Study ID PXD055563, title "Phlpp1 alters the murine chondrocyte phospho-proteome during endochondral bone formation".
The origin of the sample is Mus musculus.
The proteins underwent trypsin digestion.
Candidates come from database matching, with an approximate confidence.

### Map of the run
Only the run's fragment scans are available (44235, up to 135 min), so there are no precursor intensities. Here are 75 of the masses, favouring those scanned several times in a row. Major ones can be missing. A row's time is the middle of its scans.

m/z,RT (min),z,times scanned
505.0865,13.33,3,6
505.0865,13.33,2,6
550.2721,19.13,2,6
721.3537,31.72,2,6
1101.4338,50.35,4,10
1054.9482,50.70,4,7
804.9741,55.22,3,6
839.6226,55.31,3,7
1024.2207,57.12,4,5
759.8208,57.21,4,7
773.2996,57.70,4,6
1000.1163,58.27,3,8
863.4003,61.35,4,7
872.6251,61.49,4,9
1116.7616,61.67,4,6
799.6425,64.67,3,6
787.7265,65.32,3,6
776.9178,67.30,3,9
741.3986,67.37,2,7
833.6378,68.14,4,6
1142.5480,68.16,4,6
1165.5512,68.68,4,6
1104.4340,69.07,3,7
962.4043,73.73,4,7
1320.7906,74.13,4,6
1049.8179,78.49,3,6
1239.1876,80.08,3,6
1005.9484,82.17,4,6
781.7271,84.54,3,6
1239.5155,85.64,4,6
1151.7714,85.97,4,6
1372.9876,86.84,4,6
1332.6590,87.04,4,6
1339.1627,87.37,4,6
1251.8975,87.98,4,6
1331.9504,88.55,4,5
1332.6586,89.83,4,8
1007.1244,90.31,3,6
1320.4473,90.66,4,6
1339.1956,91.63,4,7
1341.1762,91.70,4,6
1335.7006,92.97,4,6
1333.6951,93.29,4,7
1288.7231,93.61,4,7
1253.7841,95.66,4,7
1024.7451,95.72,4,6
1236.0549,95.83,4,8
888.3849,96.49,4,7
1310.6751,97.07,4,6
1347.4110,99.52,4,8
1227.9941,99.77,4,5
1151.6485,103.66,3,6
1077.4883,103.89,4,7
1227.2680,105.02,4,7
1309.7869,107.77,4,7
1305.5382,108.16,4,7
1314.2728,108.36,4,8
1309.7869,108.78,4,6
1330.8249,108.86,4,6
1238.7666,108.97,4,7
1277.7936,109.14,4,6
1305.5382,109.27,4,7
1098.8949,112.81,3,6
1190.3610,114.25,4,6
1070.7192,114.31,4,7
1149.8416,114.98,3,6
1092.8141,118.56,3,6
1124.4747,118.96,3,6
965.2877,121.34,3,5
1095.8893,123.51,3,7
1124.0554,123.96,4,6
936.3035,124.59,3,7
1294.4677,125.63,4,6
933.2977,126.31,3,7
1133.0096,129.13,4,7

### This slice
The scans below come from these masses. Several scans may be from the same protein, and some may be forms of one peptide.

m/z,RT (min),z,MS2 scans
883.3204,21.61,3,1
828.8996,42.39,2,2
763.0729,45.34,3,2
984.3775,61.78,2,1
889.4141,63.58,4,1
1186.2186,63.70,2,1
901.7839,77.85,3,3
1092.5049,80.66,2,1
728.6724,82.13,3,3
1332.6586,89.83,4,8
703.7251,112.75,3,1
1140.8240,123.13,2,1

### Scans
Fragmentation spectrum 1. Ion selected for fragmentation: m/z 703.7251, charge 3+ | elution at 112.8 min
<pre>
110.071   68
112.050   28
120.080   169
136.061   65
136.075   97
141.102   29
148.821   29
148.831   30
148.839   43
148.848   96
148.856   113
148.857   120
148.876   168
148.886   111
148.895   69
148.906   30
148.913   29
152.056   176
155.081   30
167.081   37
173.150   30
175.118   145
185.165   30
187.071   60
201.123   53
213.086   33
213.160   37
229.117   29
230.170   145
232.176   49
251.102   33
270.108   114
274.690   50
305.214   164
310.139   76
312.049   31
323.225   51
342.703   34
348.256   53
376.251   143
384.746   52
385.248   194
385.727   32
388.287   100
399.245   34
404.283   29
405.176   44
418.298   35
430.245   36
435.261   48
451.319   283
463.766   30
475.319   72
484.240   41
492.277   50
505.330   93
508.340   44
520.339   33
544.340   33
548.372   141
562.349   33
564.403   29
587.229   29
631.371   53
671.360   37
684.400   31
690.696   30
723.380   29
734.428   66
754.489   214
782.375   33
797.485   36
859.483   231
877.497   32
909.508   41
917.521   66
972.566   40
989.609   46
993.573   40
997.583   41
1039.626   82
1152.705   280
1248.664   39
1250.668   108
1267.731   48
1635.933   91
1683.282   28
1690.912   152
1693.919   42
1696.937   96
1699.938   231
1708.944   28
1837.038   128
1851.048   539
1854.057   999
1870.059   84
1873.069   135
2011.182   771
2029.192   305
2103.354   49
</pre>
Fragment matches:
- 175.118: y1 +R
- 754.489: y3 +FK[TMTpro]
- 435.261: y4 2+ +D
- 1039.626: y6 +LG
- 1152.705: y7 +I
- 1267.731: y8 +D
- 734.428: y10 2+ +SL
- 376.251: b1 +[TMTpro]-A
- 475.319: b2 +V
- 909.508: y5-NH3
- 1635.933: y12-H3PO4
- 544.340: b3-H3PO4
- 631.371: b4-H3PO4
- 859.483: b6-H3PO4
- 972.566: b7-H3PO4
- 348.256: a1
- 120.080: immonium F
- 305.214: whole tag
Putative peptide: [TMTpro]-AVS[Phospho]SLDILGDFK[TMTpro]R
Probability correct: 55%
Runners-up: [TMTpro]-AVSS[Phospho]LDILGDFK[TMTpro]R [45%]
From: Protein Shroom4 (Shroom4, Q1W617)

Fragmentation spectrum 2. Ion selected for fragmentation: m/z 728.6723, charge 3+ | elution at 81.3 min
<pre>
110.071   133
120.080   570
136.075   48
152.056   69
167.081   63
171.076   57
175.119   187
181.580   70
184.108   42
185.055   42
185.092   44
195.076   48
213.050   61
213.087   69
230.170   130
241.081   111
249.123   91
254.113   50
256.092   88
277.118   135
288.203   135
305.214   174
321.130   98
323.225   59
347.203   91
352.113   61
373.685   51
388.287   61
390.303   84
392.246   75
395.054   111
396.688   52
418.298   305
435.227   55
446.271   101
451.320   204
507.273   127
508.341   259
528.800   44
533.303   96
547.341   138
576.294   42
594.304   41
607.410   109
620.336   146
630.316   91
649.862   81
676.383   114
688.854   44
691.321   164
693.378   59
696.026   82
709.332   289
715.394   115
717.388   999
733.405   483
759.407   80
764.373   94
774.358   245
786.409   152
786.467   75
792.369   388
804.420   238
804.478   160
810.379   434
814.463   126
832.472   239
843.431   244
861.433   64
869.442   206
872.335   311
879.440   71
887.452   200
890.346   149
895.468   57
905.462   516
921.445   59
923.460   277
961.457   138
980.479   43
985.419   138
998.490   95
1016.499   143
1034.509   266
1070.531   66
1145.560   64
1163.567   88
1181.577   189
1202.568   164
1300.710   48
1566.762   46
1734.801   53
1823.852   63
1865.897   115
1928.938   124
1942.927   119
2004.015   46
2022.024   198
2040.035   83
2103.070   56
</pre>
Fragment matches:
- 175.119: y1 +R
- 347.203: y3 +AT
- 446.271: y4 +V
- 533.303: y5 +S
- 620.336: y6 +S
- 717.388: y7 +P
- 392.246: b1 +[TMTpro]-S
- 507.273: b2 +D
- 594.304: b3 +S
- 709.332: b4 +D
- 810.379: b5 +T
- 923.460: b6 +L
- 1070.531: b7 +F
- 786.409: y8-H3PO4
- 887.452: y9-H3PO4
- 1016.499: y10-H3PO4
- 1163.567: y11-H3PO4
- 576.294: b3-H2O
- 691.321: b4-H2O
- 792.369: b5-H2O
- 895.468: a6
- 120.080: immonium F
- 305.214: whole tag
Putative peptide: [TMTpro]-SDSDTLFETS[Phospho]PSSVATR
Probability correct: 40%
Runners-up: [TMTpro]-SDSDT[Phospho]LFETSPSSVATR [25%]; [TMTpro]-SDSDTLFET[Phospho]SPSSVATR [20%]; [TMTpro]-SDS[Phospho]DTLFETSPSSVATR [15%]
From: DNA (cytosine-5)-methyltransferase (Dnmt1, Q3UHZ3)

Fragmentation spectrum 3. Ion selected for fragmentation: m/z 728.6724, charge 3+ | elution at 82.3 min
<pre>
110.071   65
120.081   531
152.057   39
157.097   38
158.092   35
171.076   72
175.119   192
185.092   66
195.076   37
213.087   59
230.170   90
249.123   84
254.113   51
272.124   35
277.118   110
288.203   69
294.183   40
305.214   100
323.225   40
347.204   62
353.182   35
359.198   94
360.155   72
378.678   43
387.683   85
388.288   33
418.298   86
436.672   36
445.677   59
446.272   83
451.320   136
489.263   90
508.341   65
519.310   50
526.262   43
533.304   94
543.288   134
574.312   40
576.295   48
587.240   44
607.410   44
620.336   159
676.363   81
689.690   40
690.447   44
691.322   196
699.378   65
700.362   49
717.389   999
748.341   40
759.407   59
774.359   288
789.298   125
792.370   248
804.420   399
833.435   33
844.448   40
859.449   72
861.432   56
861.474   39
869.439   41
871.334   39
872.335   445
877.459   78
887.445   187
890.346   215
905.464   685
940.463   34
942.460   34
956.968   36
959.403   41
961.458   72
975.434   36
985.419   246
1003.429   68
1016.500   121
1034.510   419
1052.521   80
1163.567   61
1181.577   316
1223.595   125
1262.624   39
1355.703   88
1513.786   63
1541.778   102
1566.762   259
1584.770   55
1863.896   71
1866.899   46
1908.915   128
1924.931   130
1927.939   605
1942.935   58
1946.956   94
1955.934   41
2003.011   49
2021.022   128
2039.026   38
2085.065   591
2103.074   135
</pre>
Fragment matches:
- 175.119: y1 +R
- 347.204: y3 +AT
- 446.272: y4 +V
- 533.304: y5 +S
- 620.336: y6 +S
- 717.389: y7 +P
- 359.198: y7 2+
- 804.420: y8 +S
- 905.464: y9 +T
- 1034.510: y10 +E
- 1181.577: y11 +F
- 587.240: b2 +[TMTpro]-S[Phospho]D
- 789.298: b4 +SD
- 890.346: b5 +T
- 1003.429: b6 +L
- 158.092: y1-NH3
- 699.378: y7-H2O
- 700.362: y7-NH3
- 1016.500: y10-H2O
- 1163.567: y11-H2O
- 489.263: b2-H3PO4
- 576.295: b3-H3PO4
- 691.322: b4-H3PO4
- 792.370: b5-H3PO4
- 872.335: b5-H2O
- 985.419: b6-H2O
- 1052.521: b7-H3PO4
- 975.434: a6
- 157.097: internal SP-CO
- 185.092: internal SP
- 249.123: internal FE-CO
- 254.113: internal SPS-H2O
- 272.124: internal SPS
- 277.118: internal FE
- 120.081: immonium F
- 305.214: whole tag
Putative peptide: [TMTpro]-S[Phospho]DSDTLFETSPSSVATR
Probability correct: 85%
Runners-up: [TMTpro]-SDS[Phospho]DTLFETSPSSVATR [15%]
From: DNA (cytosine-5)-methyltransferase (Dnmt1, Q3UHZ3)

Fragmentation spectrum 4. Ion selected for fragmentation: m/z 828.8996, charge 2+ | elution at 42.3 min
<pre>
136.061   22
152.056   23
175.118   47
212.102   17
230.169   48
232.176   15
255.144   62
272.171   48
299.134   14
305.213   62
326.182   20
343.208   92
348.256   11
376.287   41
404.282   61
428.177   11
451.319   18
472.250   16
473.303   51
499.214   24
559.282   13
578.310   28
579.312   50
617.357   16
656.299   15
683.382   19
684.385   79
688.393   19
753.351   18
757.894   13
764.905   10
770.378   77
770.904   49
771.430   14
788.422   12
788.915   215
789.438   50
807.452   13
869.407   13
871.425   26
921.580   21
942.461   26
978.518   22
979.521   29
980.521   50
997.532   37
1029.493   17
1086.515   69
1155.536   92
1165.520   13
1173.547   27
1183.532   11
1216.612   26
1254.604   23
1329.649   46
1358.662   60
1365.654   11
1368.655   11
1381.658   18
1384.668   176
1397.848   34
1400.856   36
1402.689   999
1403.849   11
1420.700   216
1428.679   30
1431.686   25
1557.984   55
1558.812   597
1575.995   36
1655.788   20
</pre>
Fragment matches:
- 175.118: y1 +R
- 272.171: y2 +P
- 343.208: y3 +A
- 472.250: y4 +E
- 559.282: y5 +S
- 770.378: y7 +PN
- 871.425: y8 +T
- 942.461: y9 +A
- 1029.493: y10 +S
- 1086.515: y11 +G
- 404.282: b1 +[TMTpro]-V
- 255.144: y2-NH3
- 326.182: y3-NH3
- 656.299: y6-NH3
- 753.351: y7-NH3
- 1155.536: y12-H3PO4
- 473.303: b2-H3PO4
- 617.357: b4-H3PO4
- 688.393: b5-H3PO4
- 789.438: b6-H3PO4
- 869.407: b6-H2O
- 1216.612: b10-H3PO4
- 376.287: a1
- 299.134: internal PNS
- 428.177: internal PNSE
- 499.214: internal PNSEA
- 305.213: whole tag
Putative peptide: [TMTpro]-VS[Phospho]GSATPNSEAPR
Probability correct: 99%
From: ATP-dependent RNA helicase DDX51 (Ddx51, Q6P9R1)

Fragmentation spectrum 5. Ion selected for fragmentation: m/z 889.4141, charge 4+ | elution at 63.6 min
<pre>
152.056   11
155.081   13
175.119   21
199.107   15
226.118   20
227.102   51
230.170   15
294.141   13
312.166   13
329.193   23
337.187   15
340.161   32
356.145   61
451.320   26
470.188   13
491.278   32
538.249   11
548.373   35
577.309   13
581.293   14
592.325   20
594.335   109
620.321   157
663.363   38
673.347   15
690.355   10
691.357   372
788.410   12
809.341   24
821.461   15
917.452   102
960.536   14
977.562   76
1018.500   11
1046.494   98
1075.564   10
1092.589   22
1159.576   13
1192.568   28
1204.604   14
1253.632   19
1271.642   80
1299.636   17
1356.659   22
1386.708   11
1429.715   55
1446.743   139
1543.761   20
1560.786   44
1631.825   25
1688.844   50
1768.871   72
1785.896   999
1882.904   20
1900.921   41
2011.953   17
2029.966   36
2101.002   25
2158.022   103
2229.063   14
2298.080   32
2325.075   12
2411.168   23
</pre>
Fragment matches:
- 175.119: y1 +R
- 329.193: y3 +PG
- 594.335: y6 +PPA
- 977.562: y9 +VQR
- 1092.589: y10 +D
- 1446.743: y13 +PQE
- 1560.786: y14 +N
- 1631.825: y15 +A
- 1688.844: y16 +G
- 1785.896: y17 +P
- 1900.921: y18 +D
- 2029.966: y19 +E
- 2101.002: y20 +A
- 2158.022: y21 +G
- 2229.063: y22 +A
- 491.278: b2 +[TMTpro]-GE
- 620.321: b3 +E
- 691.357: b4 +A
- 788.410: b5 +P
- 917.452: b6 +E
- 1046.494: b7 +E
- 1159.576: b8 +L
- 312.166: y3-NH3
- 577.309: y6-NH3
- 960.536: y9-NH3
- 1075.564: y10-NH3
- 1204.604: y11-NH3
- 1429.715: y13-NH3
- 1543.761: y14-NH3
- 1768.871: y17-NH3
- 1882.904: y18-H2O
- 2011.953: y19-H2O
- 2298.080: y23-H3PO4
- 2411.168: y24-H3PO4
- 673.347: b4-H2O
- 1299.636: b10-H3PO4
- 1356.659: b11-H3PO4
- 592.325: a3
- 663.363: a4
- 1018.500: a7
- 155.081: internal PG
- 199.107: internal PE-CO
- 226.118: internal PQ
- 227.102: internal PE
- 340.161: internal NPQ
- 356.145: internal PEE
- 470.188: internal PQED
Putative peptide: [TMTpro]-GEEAPEELS[Phospho]AGAEDPGANPQEDVQRPPAPGR
Probability correct: 99%
From: ATP-dependent RNA helicase DDX51 (Ddx51, Q6P9R1)

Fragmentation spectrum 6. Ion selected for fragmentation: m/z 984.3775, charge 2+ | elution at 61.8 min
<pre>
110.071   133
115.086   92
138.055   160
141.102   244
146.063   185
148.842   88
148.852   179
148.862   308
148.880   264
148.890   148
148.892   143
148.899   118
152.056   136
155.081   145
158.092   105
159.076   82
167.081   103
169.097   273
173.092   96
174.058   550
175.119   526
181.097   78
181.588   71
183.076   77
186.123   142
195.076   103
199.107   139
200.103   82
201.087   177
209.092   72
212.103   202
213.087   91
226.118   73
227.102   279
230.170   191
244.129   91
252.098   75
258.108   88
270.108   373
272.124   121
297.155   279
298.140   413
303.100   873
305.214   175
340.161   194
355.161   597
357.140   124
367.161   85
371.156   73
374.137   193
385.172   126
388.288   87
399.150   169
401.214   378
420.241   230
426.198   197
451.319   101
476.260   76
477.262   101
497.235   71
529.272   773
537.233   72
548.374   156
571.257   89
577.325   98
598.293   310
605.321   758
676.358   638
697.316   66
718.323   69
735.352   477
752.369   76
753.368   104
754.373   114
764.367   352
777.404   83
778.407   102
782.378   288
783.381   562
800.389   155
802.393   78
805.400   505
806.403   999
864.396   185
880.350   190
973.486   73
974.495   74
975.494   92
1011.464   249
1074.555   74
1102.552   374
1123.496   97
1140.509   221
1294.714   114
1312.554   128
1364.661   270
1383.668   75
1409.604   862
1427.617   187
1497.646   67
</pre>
Fragment matches:
- 175.119: y1 +R
- 529.272: y4 +PQE
- 174.058: b1 +[Acetyl]-M
- 303.100: b2 +E
- 374.137: b3 +A
- 158.092: y1-NH3
- 598.293: y5-H3PO4
- 735.352: y6-H3PO4
- 864.396: y7-H3PO4
- 1011.464: y8-H3PO4
- 1140.509: y9-H3PO4
- 1312.554: y11-H3PO4
- 1409.604: y12-H3PO4
- 146.063: a1
- 270.108: internal PGD
- 355.161: internal PQE
- 357.140: internal SPGD
- 385.172: internal EASP
- 399.150: internal PGDE
- 110.071: immonium H
Putative peptide: [Acetyl]-MEASPGDEFEHS[Phospho]PQER
Probability correct: 99%
From: Zinc finger protein 48 (Znf48, Q3US17)

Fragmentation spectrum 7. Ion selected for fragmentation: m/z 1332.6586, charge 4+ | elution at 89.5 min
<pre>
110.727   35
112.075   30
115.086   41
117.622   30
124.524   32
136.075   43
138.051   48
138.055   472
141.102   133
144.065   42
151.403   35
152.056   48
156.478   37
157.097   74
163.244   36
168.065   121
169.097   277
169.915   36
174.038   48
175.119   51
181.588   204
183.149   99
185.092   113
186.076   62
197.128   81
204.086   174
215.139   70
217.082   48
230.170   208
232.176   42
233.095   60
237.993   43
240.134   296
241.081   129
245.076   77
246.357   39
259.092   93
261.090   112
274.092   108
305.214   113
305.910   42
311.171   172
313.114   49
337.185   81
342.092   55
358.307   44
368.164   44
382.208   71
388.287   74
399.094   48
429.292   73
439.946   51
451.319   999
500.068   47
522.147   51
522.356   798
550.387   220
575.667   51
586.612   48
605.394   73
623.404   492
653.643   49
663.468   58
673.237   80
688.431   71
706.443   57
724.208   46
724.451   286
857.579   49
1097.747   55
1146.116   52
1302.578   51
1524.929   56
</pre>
Fragment matches: no ion series assigned
Putative peptide: unknown

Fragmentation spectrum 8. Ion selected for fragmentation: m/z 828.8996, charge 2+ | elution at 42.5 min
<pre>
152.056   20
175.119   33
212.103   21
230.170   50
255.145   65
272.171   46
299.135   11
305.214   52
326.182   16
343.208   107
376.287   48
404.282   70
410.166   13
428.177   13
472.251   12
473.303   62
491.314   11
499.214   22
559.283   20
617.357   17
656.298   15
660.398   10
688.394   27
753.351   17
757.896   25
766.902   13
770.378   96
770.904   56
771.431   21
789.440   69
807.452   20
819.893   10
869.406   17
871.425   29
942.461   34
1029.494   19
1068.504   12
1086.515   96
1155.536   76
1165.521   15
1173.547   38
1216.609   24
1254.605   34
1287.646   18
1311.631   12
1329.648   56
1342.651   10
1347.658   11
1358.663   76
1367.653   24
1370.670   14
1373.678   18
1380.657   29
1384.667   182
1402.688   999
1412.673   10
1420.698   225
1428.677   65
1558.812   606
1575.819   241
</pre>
The same precursor as scan 4 and at about the same time. The peaks in common include that scan's y3, y4, y5, y7, y8, y9, y10 and y11.
Fragment matches:
- 175.119: y1 +R
- 272.171: y2 +P
- 343.208: y3 +A
- 472.251: y4 +E
- 559.283: y5 +S
- 770.378: y7 +PN
- 871.425: y8 +T
- 942.461: y9 +A
- 1029.494: y10 +S
- 1086.515: y11 +G
- 404.282: b1 +[TMTpro]-V
- 255.145: y2-NH3
- 326.182: y3-NH3
- 656.298: y6-NH3
- 753.351: y7-NH3
- 1068.504: y11-H2O
- 1155.536: y12-H3PO4
- 473.303: b2-H3PO4
- 617.357: b4-H3PO4
- 688.394: b5-H3PO4
- 789.440: b6-H3PO4
- 869.406: b6-H2O
- 1216.609: b10-H3PO4
- 1287.646: b11-H3PO4
- 376.287: a1
- 819.893: parent-H2O 2+
- 299.135: internal PNS
- 428.177: internal PNSE
- 499.214: internal PNSEA
- 305.214: whole tag
Putative peptide: [TMTpro]-VS[Phospho]GSATPNSEAPR
Probability correct: 98%
From: ATP-dependent RNA helicase DDX51 (Ddx51, Q6P9R1)

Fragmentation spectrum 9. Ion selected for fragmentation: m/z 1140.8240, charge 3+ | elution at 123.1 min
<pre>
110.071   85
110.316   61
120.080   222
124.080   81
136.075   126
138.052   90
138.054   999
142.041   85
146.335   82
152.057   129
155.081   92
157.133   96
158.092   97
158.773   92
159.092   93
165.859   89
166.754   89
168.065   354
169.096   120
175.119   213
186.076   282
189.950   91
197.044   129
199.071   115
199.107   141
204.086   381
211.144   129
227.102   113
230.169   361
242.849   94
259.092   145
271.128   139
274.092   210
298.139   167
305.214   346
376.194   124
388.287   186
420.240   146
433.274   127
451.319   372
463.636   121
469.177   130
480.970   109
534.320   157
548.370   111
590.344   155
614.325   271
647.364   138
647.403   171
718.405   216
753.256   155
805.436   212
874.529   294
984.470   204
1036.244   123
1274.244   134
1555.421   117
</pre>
Fragment matches: no ion series assigned
Putative peptide: unassigned

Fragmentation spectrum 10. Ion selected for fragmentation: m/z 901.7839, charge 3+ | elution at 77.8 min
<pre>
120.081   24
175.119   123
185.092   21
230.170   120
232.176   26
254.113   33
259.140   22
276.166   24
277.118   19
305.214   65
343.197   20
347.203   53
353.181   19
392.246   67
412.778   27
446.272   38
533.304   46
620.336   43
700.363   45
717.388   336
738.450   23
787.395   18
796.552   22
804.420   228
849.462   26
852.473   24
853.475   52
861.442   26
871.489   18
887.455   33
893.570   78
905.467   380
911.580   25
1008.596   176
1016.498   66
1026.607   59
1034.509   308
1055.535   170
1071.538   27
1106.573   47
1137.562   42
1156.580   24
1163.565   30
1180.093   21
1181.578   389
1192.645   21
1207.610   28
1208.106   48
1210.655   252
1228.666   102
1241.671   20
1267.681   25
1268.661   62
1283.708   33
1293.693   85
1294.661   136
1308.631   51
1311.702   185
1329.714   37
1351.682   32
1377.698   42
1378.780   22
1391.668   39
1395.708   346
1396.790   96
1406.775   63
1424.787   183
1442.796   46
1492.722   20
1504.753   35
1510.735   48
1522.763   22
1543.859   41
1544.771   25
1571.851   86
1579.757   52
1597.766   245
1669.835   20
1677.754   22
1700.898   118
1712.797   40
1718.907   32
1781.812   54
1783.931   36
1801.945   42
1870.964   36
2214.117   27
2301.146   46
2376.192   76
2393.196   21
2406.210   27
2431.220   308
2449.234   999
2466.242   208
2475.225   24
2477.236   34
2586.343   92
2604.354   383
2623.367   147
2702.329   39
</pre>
Compared with scan 3, the neutral mass is about 519.33 Da heavier. Recurring here: that scan's y4, y5, y6, y7, y8, y9, y10 and y11. Shifted by that mass: that scan's b2 to 1106.573 (b4 here), b4 to 1308.631 (b6 here), b6 to 1522.763 (b8 here).
Fragment matches:
- 175.119: y1 +R
- 276.166: y2 +T
- 347.203: y3 +A
- 446.272: y4 +V
- 533.304: y5 +S
- 620.336: y6 +S
- 717.388: y7 +P
- 804.420: y8 +S
- 905.467: y9 +T
- 1034.509: y10 +E
- 1181.578: y11 +F
- 1294.661: y12 +L
- 1395.708: y13 +T
- 1510.735: y14 +D
- 1597.766: y15 +S
- 1712.797: y16 +D
- 392.246: b1 +[TMTpro]-S
- 412.778: b2 2+ +K[TMTpro]
- 1106.573: b4 +S[Phospho]D
- 1308.631: b6 +SD
- 1522.763: b8 +TL
- 1669.835: b9 +F
- 259.140: y2-NH3
- 700.363: y7-NH3
- 787.395: y8-NH3
- 887.455: y9-H2O
- 1016.498: y10-H2O
- 1163.565: y11-H2O
- 1377.698: y13-H2O
- 1492.722: y14-H2O
- 1579.757: y15-H2O
- 1781.812: y17-H3PO4
- 2214.117: y18-H3PO4
- 893.570: b3-H3PO4
- 1008.596: b4-H3PO4
- 1210.655: b6-H3PO4
- 1311.702: b7-H3PO4
- 1391.668: b7-H2O
- 1424.787: b8-H3PO4
- 1504.753: b8-H2O
- 1571.851: b9-H3PO4
- 1700.898: b10-H3PO4
- 1801.945: b11-H3PO4
- 796.552: a2
- 185.092: internal SP
- 277.118: internal FE
- 120.081: immonium F
- 305.214: whole tag
Putative peptide: [TMTpro]-SK[TMTpro]S[Phospho]DSDTLFETSPSSVATR
Probability correct: 55%
Runners-up: [TMTpro]-SK[TMTpro]SDS[Phospho]DTLFETSPSSVATR [45%]
From: DNA (cytosine-5)-methyltransferase (Dnmt1, Q3UHZ3)

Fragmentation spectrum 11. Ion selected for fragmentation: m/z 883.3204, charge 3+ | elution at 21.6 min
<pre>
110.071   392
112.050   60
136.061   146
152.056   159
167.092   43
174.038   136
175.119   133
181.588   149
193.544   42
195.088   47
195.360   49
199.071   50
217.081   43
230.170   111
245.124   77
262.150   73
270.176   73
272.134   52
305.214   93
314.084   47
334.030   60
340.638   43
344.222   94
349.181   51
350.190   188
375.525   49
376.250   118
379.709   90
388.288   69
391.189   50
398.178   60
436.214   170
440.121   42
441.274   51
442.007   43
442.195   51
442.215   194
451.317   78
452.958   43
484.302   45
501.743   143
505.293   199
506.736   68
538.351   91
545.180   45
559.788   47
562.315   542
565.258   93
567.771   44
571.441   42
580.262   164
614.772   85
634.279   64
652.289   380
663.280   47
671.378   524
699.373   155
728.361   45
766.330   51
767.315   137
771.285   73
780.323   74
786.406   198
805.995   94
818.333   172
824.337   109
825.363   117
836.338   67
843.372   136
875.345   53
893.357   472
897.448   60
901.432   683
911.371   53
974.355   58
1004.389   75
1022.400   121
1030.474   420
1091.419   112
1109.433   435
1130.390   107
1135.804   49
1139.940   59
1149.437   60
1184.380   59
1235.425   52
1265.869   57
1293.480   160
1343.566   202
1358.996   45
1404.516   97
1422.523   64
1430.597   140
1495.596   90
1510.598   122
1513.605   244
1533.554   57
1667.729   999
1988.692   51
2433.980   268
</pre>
Fragment matches:
- 175.119: y1 +R
- 262.150: y2 +S
- 349.181: y3 +S
- 436.214: y4 +S
- 565.258: y5 +E
- 652.289: y6 +S
- 767.315: y7 +D
- 376.250: b1 +[TMTpro]-A
- 505.293: b2 +E
- 562.315: b3 +G
- 699.373: b4 +H
- 350.190: b4 2+
- 786.406: b5 +S
- 901.432: b6 +D
- 1030.474: b7 +E
- 580.262: b8 2+ +E
- 245.124: y2-NH3
- 634.279: y6-H2O
- 836.338: y8-H3PO4
- 893.357: y9-H3PO4
- 1022.400: y10-H3PO4
- 1109.433: y11-H3PO4
- 442.215: b6-H2O 2+
- 506.736: b7-H2O 2+
- 614.772: b9-H3PO4 2+
- 1343.566: b10-H3PO4
- 1430.597: b11-H3PO4
- 780.323: b12-H3PO4 2+
- 671.378: a4
- 167.092: internal GH-CO
- 195.088: internal GH
- 199.071: internal SE-H2O
- 217.081: internal SE
- 110.071: immonium H
- 305.214: whole tag
Putative peptide: [TMTpro]-AEGHSDEES[Phospho]DSEGS[Phospho]DSESSSR
Probability correct: 99%
From: Serine/threonine-protein kinase 26 (Stk26, Q99JT2)

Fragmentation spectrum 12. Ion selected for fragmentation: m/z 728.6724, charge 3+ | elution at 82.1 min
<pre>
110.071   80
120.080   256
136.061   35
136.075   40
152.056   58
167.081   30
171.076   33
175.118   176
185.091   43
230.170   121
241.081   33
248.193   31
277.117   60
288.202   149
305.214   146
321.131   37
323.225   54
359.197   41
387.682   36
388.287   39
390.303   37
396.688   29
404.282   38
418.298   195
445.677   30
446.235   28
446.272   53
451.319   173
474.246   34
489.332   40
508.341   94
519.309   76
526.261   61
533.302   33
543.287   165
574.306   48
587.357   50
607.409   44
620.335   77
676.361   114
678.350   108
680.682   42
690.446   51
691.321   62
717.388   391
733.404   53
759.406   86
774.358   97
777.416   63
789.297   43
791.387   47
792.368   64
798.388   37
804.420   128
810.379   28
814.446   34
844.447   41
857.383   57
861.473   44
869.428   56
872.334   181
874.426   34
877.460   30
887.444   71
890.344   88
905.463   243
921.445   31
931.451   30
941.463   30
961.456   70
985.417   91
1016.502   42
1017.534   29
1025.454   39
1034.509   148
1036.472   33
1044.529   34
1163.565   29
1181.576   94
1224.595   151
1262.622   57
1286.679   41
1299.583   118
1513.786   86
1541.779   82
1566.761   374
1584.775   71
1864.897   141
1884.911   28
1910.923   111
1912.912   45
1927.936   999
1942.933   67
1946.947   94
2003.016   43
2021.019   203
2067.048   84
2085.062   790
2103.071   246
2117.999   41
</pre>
The same precursor as scan 3 and at about the same time. A modification may sit on another residue here, which would move the fragments between the two sites. Recurring here: that scan's y5, y6, y7, y7 2+, y8, y9, y10 and y11.
Fragment matches:
- 175.118: y1 +R
- 446.272: y4 +VAT
- 533.302: y5 +S
- 620.335: y6 +S
- 717.388: y7 +P
- 359.197: y7 2+
- 804.420: y8 +S
- 905.463: y9 +T
- 1034.509: y10 +E
- 1181.576: y11 +F
- 789.297: b4
- 890.344: b5 +T
- 1016.502: y10-H2O
- 1163.565: y11-H2O
- 691.321: b4-H3PO4
- 792.368: b5-H3PO4
- 872.334: b5-H2O
- 985.417: b6-H2O
- 120.080: immonium F
- 305.214: whole tag
Putative peptide: [TMTpro]-SDS[Phospho]DTLFETSPSSVATR
Probability correct: 70%
Runners-up: [TMTpro]-S[Phospho]DSDTLFETSPSSVATR [25%]
From: DNA (cytosine-5)-methyltransferase (Dnmt1, Q3UHZ3)

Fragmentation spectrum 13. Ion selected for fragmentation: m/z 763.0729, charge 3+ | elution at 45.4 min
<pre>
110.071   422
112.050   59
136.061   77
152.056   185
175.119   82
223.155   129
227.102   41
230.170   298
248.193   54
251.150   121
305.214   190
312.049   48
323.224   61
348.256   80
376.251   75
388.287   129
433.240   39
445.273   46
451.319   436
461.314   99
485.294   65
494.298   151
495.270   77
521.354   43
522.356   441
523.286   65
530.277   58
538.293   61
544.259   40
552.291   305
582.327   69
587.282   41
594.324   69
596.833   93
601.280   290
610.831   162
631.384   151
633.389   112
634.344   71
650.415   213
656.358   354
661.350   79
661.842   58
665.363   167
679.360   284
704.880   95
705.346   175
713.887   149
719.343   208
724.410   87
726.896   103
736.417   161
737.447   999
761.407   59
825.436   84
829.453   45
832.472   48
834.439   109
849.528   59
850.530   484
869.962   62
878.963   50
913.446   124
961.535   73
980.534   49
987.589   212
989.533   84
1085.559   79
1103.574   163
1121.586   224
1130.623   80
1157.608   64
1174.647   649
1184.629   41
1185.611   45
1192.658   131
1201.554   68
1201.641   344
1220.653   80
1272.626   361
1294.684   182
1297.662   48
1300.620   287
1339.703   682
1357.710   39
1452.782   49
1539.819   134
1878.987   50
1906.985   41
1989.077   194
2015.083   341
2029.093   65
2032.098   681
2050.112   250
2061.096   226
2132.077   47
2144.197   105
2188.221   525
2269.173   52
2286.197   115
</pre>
Fragment matches:
- 451.319: y1 +K[TMTpro]
- 522.356: y2 +A
- 650.415: y3 +Q
- 737.447: y4 +S
- 850.530: y5 +L
- 987.589: y6 +H
- 494.298: y6 2+
- 461.314: b1 +[TMTpro]-R
- 544.259: b6 2+
- 1201.554: b7 +N
- 601.280: b7 2+
- 1300.620: b8 +V
- 719.343: b9 2+ +H
- 633.389: y3-NH3
- 485.294: y6-H2O 2+
- 631.384: b3-H3PO4
- 989.533: b6-H3PO4
- 495.270: b6-H3PO4 2+
- 1103.574: b7-H3PO4
- 552.291: b7-H3PO4 2+
- 1339.703: b9-H3PO4
- 1452.782: b10-H3PO4
- 726.896: b10-H3PO4 2+
- 1539.819: b11-H3PO4
- 834.439: b12-H3PO4 2+
- 869.962: b13-H3PO4 2+
- 1272.626: a8
- 223.155: internal HL-CO
- 251.150: internal HL
- 110.071: immonium H
- 305.214: whole tag
Putative peptide: [TMTpro]-RTS[Phospho]TQENVHLSQAK[TMTpro]
Probability correct: 60%
Runners-up: [TMTpro]-RT[Phospho]STQENVHLSQAK[TMTpro] [25%]; [TMTpro]-RTST[Phospho]QENVHLSQAK[TMTpro] [15%]
From: Membrane-bound glycerophospholipid O-acyltransferase 2 (Mboat2, Q8R3I2)

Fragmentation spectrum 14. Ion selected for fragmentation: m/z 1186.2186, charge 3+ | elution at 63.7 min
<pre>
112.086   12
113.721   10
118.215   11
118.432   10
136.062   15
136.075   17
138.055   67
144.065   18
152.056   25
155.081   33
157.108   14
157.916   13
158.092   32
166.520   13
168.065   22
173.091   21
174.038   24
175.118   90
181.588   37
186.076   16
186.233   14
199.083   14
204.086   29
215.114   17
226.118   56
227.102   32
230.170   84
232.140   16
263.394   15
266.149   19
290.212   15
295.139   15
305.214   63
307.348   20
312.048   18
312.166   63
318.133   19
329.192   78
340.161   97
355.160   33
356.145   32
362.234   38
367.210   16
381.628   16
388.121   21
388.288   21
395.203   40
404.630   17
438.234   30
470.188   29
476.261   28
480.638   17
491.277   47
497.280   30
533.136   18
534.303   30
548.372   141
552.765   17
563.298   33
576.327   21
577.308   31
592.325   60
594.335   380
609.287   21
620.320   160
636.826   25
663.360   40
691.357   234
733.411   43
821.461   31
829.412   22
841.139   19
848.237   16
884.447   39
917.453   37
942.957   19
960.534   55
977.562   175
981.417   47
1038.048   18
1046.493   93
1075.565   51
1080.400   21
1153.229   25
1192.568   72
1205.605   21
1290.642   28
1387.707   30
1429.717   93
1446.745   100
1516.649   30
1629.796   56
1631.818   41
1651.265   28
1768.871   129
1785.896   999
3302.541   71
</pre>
Fragment matches:
- 175.118: y1 +R
- 232.140: y2 +G
- 329.192: y3 +P
- 497.280: y5 +PA
- 594.335: y6 +P
- 977.562: y9 +VQR
- 1446.745: y13
- 1631.818: y15 +AN
- 1785.896: y17 +PG
- 362.234: b1 +[TMTpro]-G
- 491.277: b2 +E
- 620.320: b3 +E
- 691.357: b4 +A
- 917.453: b6 +PE
- 1046.493: b7 +E
- 157.108: y1-H2O
- 158.092: y1-NH3
- 215.114: y2-NH3
- 312.166: y3-NH3
- 577.308: y6-NH3
- 733.411: y7-NH3
- 367.210: y7-NH3 2+
- 960.534: y9-NH3
- 1075.565: y10-NH3
- 1429.717: y13-NH3
- 1768.871: y17-NH3
- 884.447: y17-H2O 2+
- 592.325: a3
- 663.360: a4
- 155.081: internal PG
- 226.118: internal PQ
- 227.102: internal PE
- 266.149: internal PPA
- 340.161: internal NPQ
- 355.160: internal PQE
- 356.145: internal PEE
- 470.188: internal PQED
- 112.086: immonium R-NH3
- 305.214: whole tag
Putative peptide: [TMTpro]-GEEAPEELS[Phospho]AGAEDPGANPQEDVQRPPAPGR via the M+2 peak
Probability correct: 99%
From: ATP-dependent RNA helicase DDX51 (Ddx51, Q6P9R1)

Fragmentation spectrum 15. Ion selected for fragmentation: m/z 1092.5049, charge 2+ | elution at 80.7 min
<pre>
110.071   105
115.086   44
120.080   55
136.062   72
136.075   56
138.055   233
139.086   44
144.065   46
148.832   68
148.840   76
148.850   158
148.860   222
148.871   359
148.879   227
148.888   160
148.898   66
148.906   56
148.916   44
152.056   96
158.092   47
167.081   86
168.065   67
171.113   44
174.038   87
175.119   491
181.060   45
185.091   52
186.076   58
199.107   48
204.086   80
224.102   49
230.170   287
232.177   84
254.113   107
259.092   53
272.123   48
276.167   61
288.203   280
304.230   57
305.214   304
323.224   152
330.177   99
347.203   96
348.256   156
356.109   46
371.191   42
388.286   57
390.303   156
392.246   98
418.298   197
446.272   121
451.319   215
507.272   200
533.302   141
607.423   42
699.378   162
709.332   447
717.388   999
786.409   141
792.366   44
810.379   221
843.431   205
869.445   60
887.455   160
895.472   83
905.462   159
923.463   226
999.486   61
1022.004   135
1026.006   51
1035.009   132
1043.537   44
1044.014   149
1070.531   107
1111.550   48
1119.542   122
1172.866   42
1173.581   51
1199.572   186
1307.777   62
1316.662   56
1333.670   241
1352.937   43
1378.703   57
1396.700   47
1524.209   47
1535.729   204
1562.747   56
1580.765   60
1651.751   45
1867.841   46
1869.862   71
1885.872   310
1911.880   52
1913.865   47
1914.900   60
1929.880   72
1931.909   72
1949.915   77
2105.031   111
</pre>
Same neutral mass as scan 3, in a different charge state, but 2 min earlier. A modification may sit on another residue here, which would move the fragments between the two sites. Shared peaks include that scan's y1, y3, y4, y5 and y7.
Fragment matches:
- 175.119: y1 +R
- 276.167: y2 +T
- 347.203: y3 +A
- 446.272: y4 +V
- 533.302: y5 +S
- 717.388: y7 +PS
- 392.246: b1 +[TMTpro]-S
- 507.272: b2 +D
- 709.332: b4 +SD
- 810.379: b5 +T
- 923.463: b6 +L
- 1070.531: b7 +F
- 1199.572: b8 +E
- 158.092: y1-NH3
- 330.177: y3-NH3
- 699.378: y7-H2O
- 786.409: y8-H3PO4
- 887.455: y9-H3PO4
- 792.366: b5-H2O
- 895.472: a6
- 254.113: internal PSS-H2O
- 272.123: internal PSS
- 371.191: internal PSSV
- 120.080: immonium F
- 305.214: whole tag
Putative peptide: [TMTpro]-SDSDTLFETS[Phospho]PSSVATR
Probability correct: 95%
From: DNA (cytosine-5)-methyltransferase (Dnmt1, Q3UHZ3)

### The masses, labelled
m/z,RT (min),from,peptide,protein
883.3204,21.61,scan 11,[TMTpro]-AEGHSDEES[Phospho]DSEGS[Phospho]DSESSSR,Stk26
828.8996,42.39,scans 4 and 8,[TMTpro]-VS[Phospho]GSATPNSEAPR,Ddx51
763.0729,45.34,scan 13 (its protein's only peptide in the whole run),[TMTpro]-RTS[Phospho]TQENVHLSQAK[TMTpro] (site uncertain),Mboat2 (rests on one peptide)
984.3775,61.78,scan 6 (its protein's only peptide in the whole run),[Acetyl]-MEASPGDEFEHS[Phospho]PQER,Znf48 (rests on one peptide)
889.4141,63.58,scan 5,[TMTpro]-GEEAPEELS[Phospho]AGAEDPGANPQEDVQRPPAPGR,Ddx51
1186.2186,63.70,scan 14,[TMTpro]-GEEAPEELS[Phospho]AGAEDPGANPQEDVQRPPAPGR via the M+2 peak,Ddx51
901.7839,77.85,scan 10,[TMTpro]-SK[TMTpro]S[Phospho]DSDTLFETSPSSVATR (site uncertain),Dnmt1
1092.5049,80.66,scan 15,[TMTpro]-SDSDTLFETS[Phospho]PSSVATR,Dnmt1
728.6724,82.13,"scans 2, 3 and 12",[TMTpro]-S[Phospho]DSDTLFETSPSSVATR (site uncertain),Dnmt1
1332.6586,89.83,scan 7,unlabelled,-
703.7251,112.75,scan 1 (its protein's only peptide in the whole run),[TMTpro]-AVS[Phospho]SLDILGDFK[TMTpro]R (site uncertain),Shroom4 (rests on one peptide)
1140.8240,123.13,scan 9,unlabelled,-

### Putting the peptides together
- Scans 2, 3, 10, 12 and 15: 2 peptides of DNA (cytosine-5)-methyltransferase (Dnmt1, Q3UHZ3). These scans cover residues 138-156 of its 1619 residues.
- Scans 4, 5, 8 and 14: 2 peptides of ATP-dependent RNA helicase DDX51 (Ddx51, Q6P9R1). These scans cover residues 76-88 and 103-133 of its 639 residues.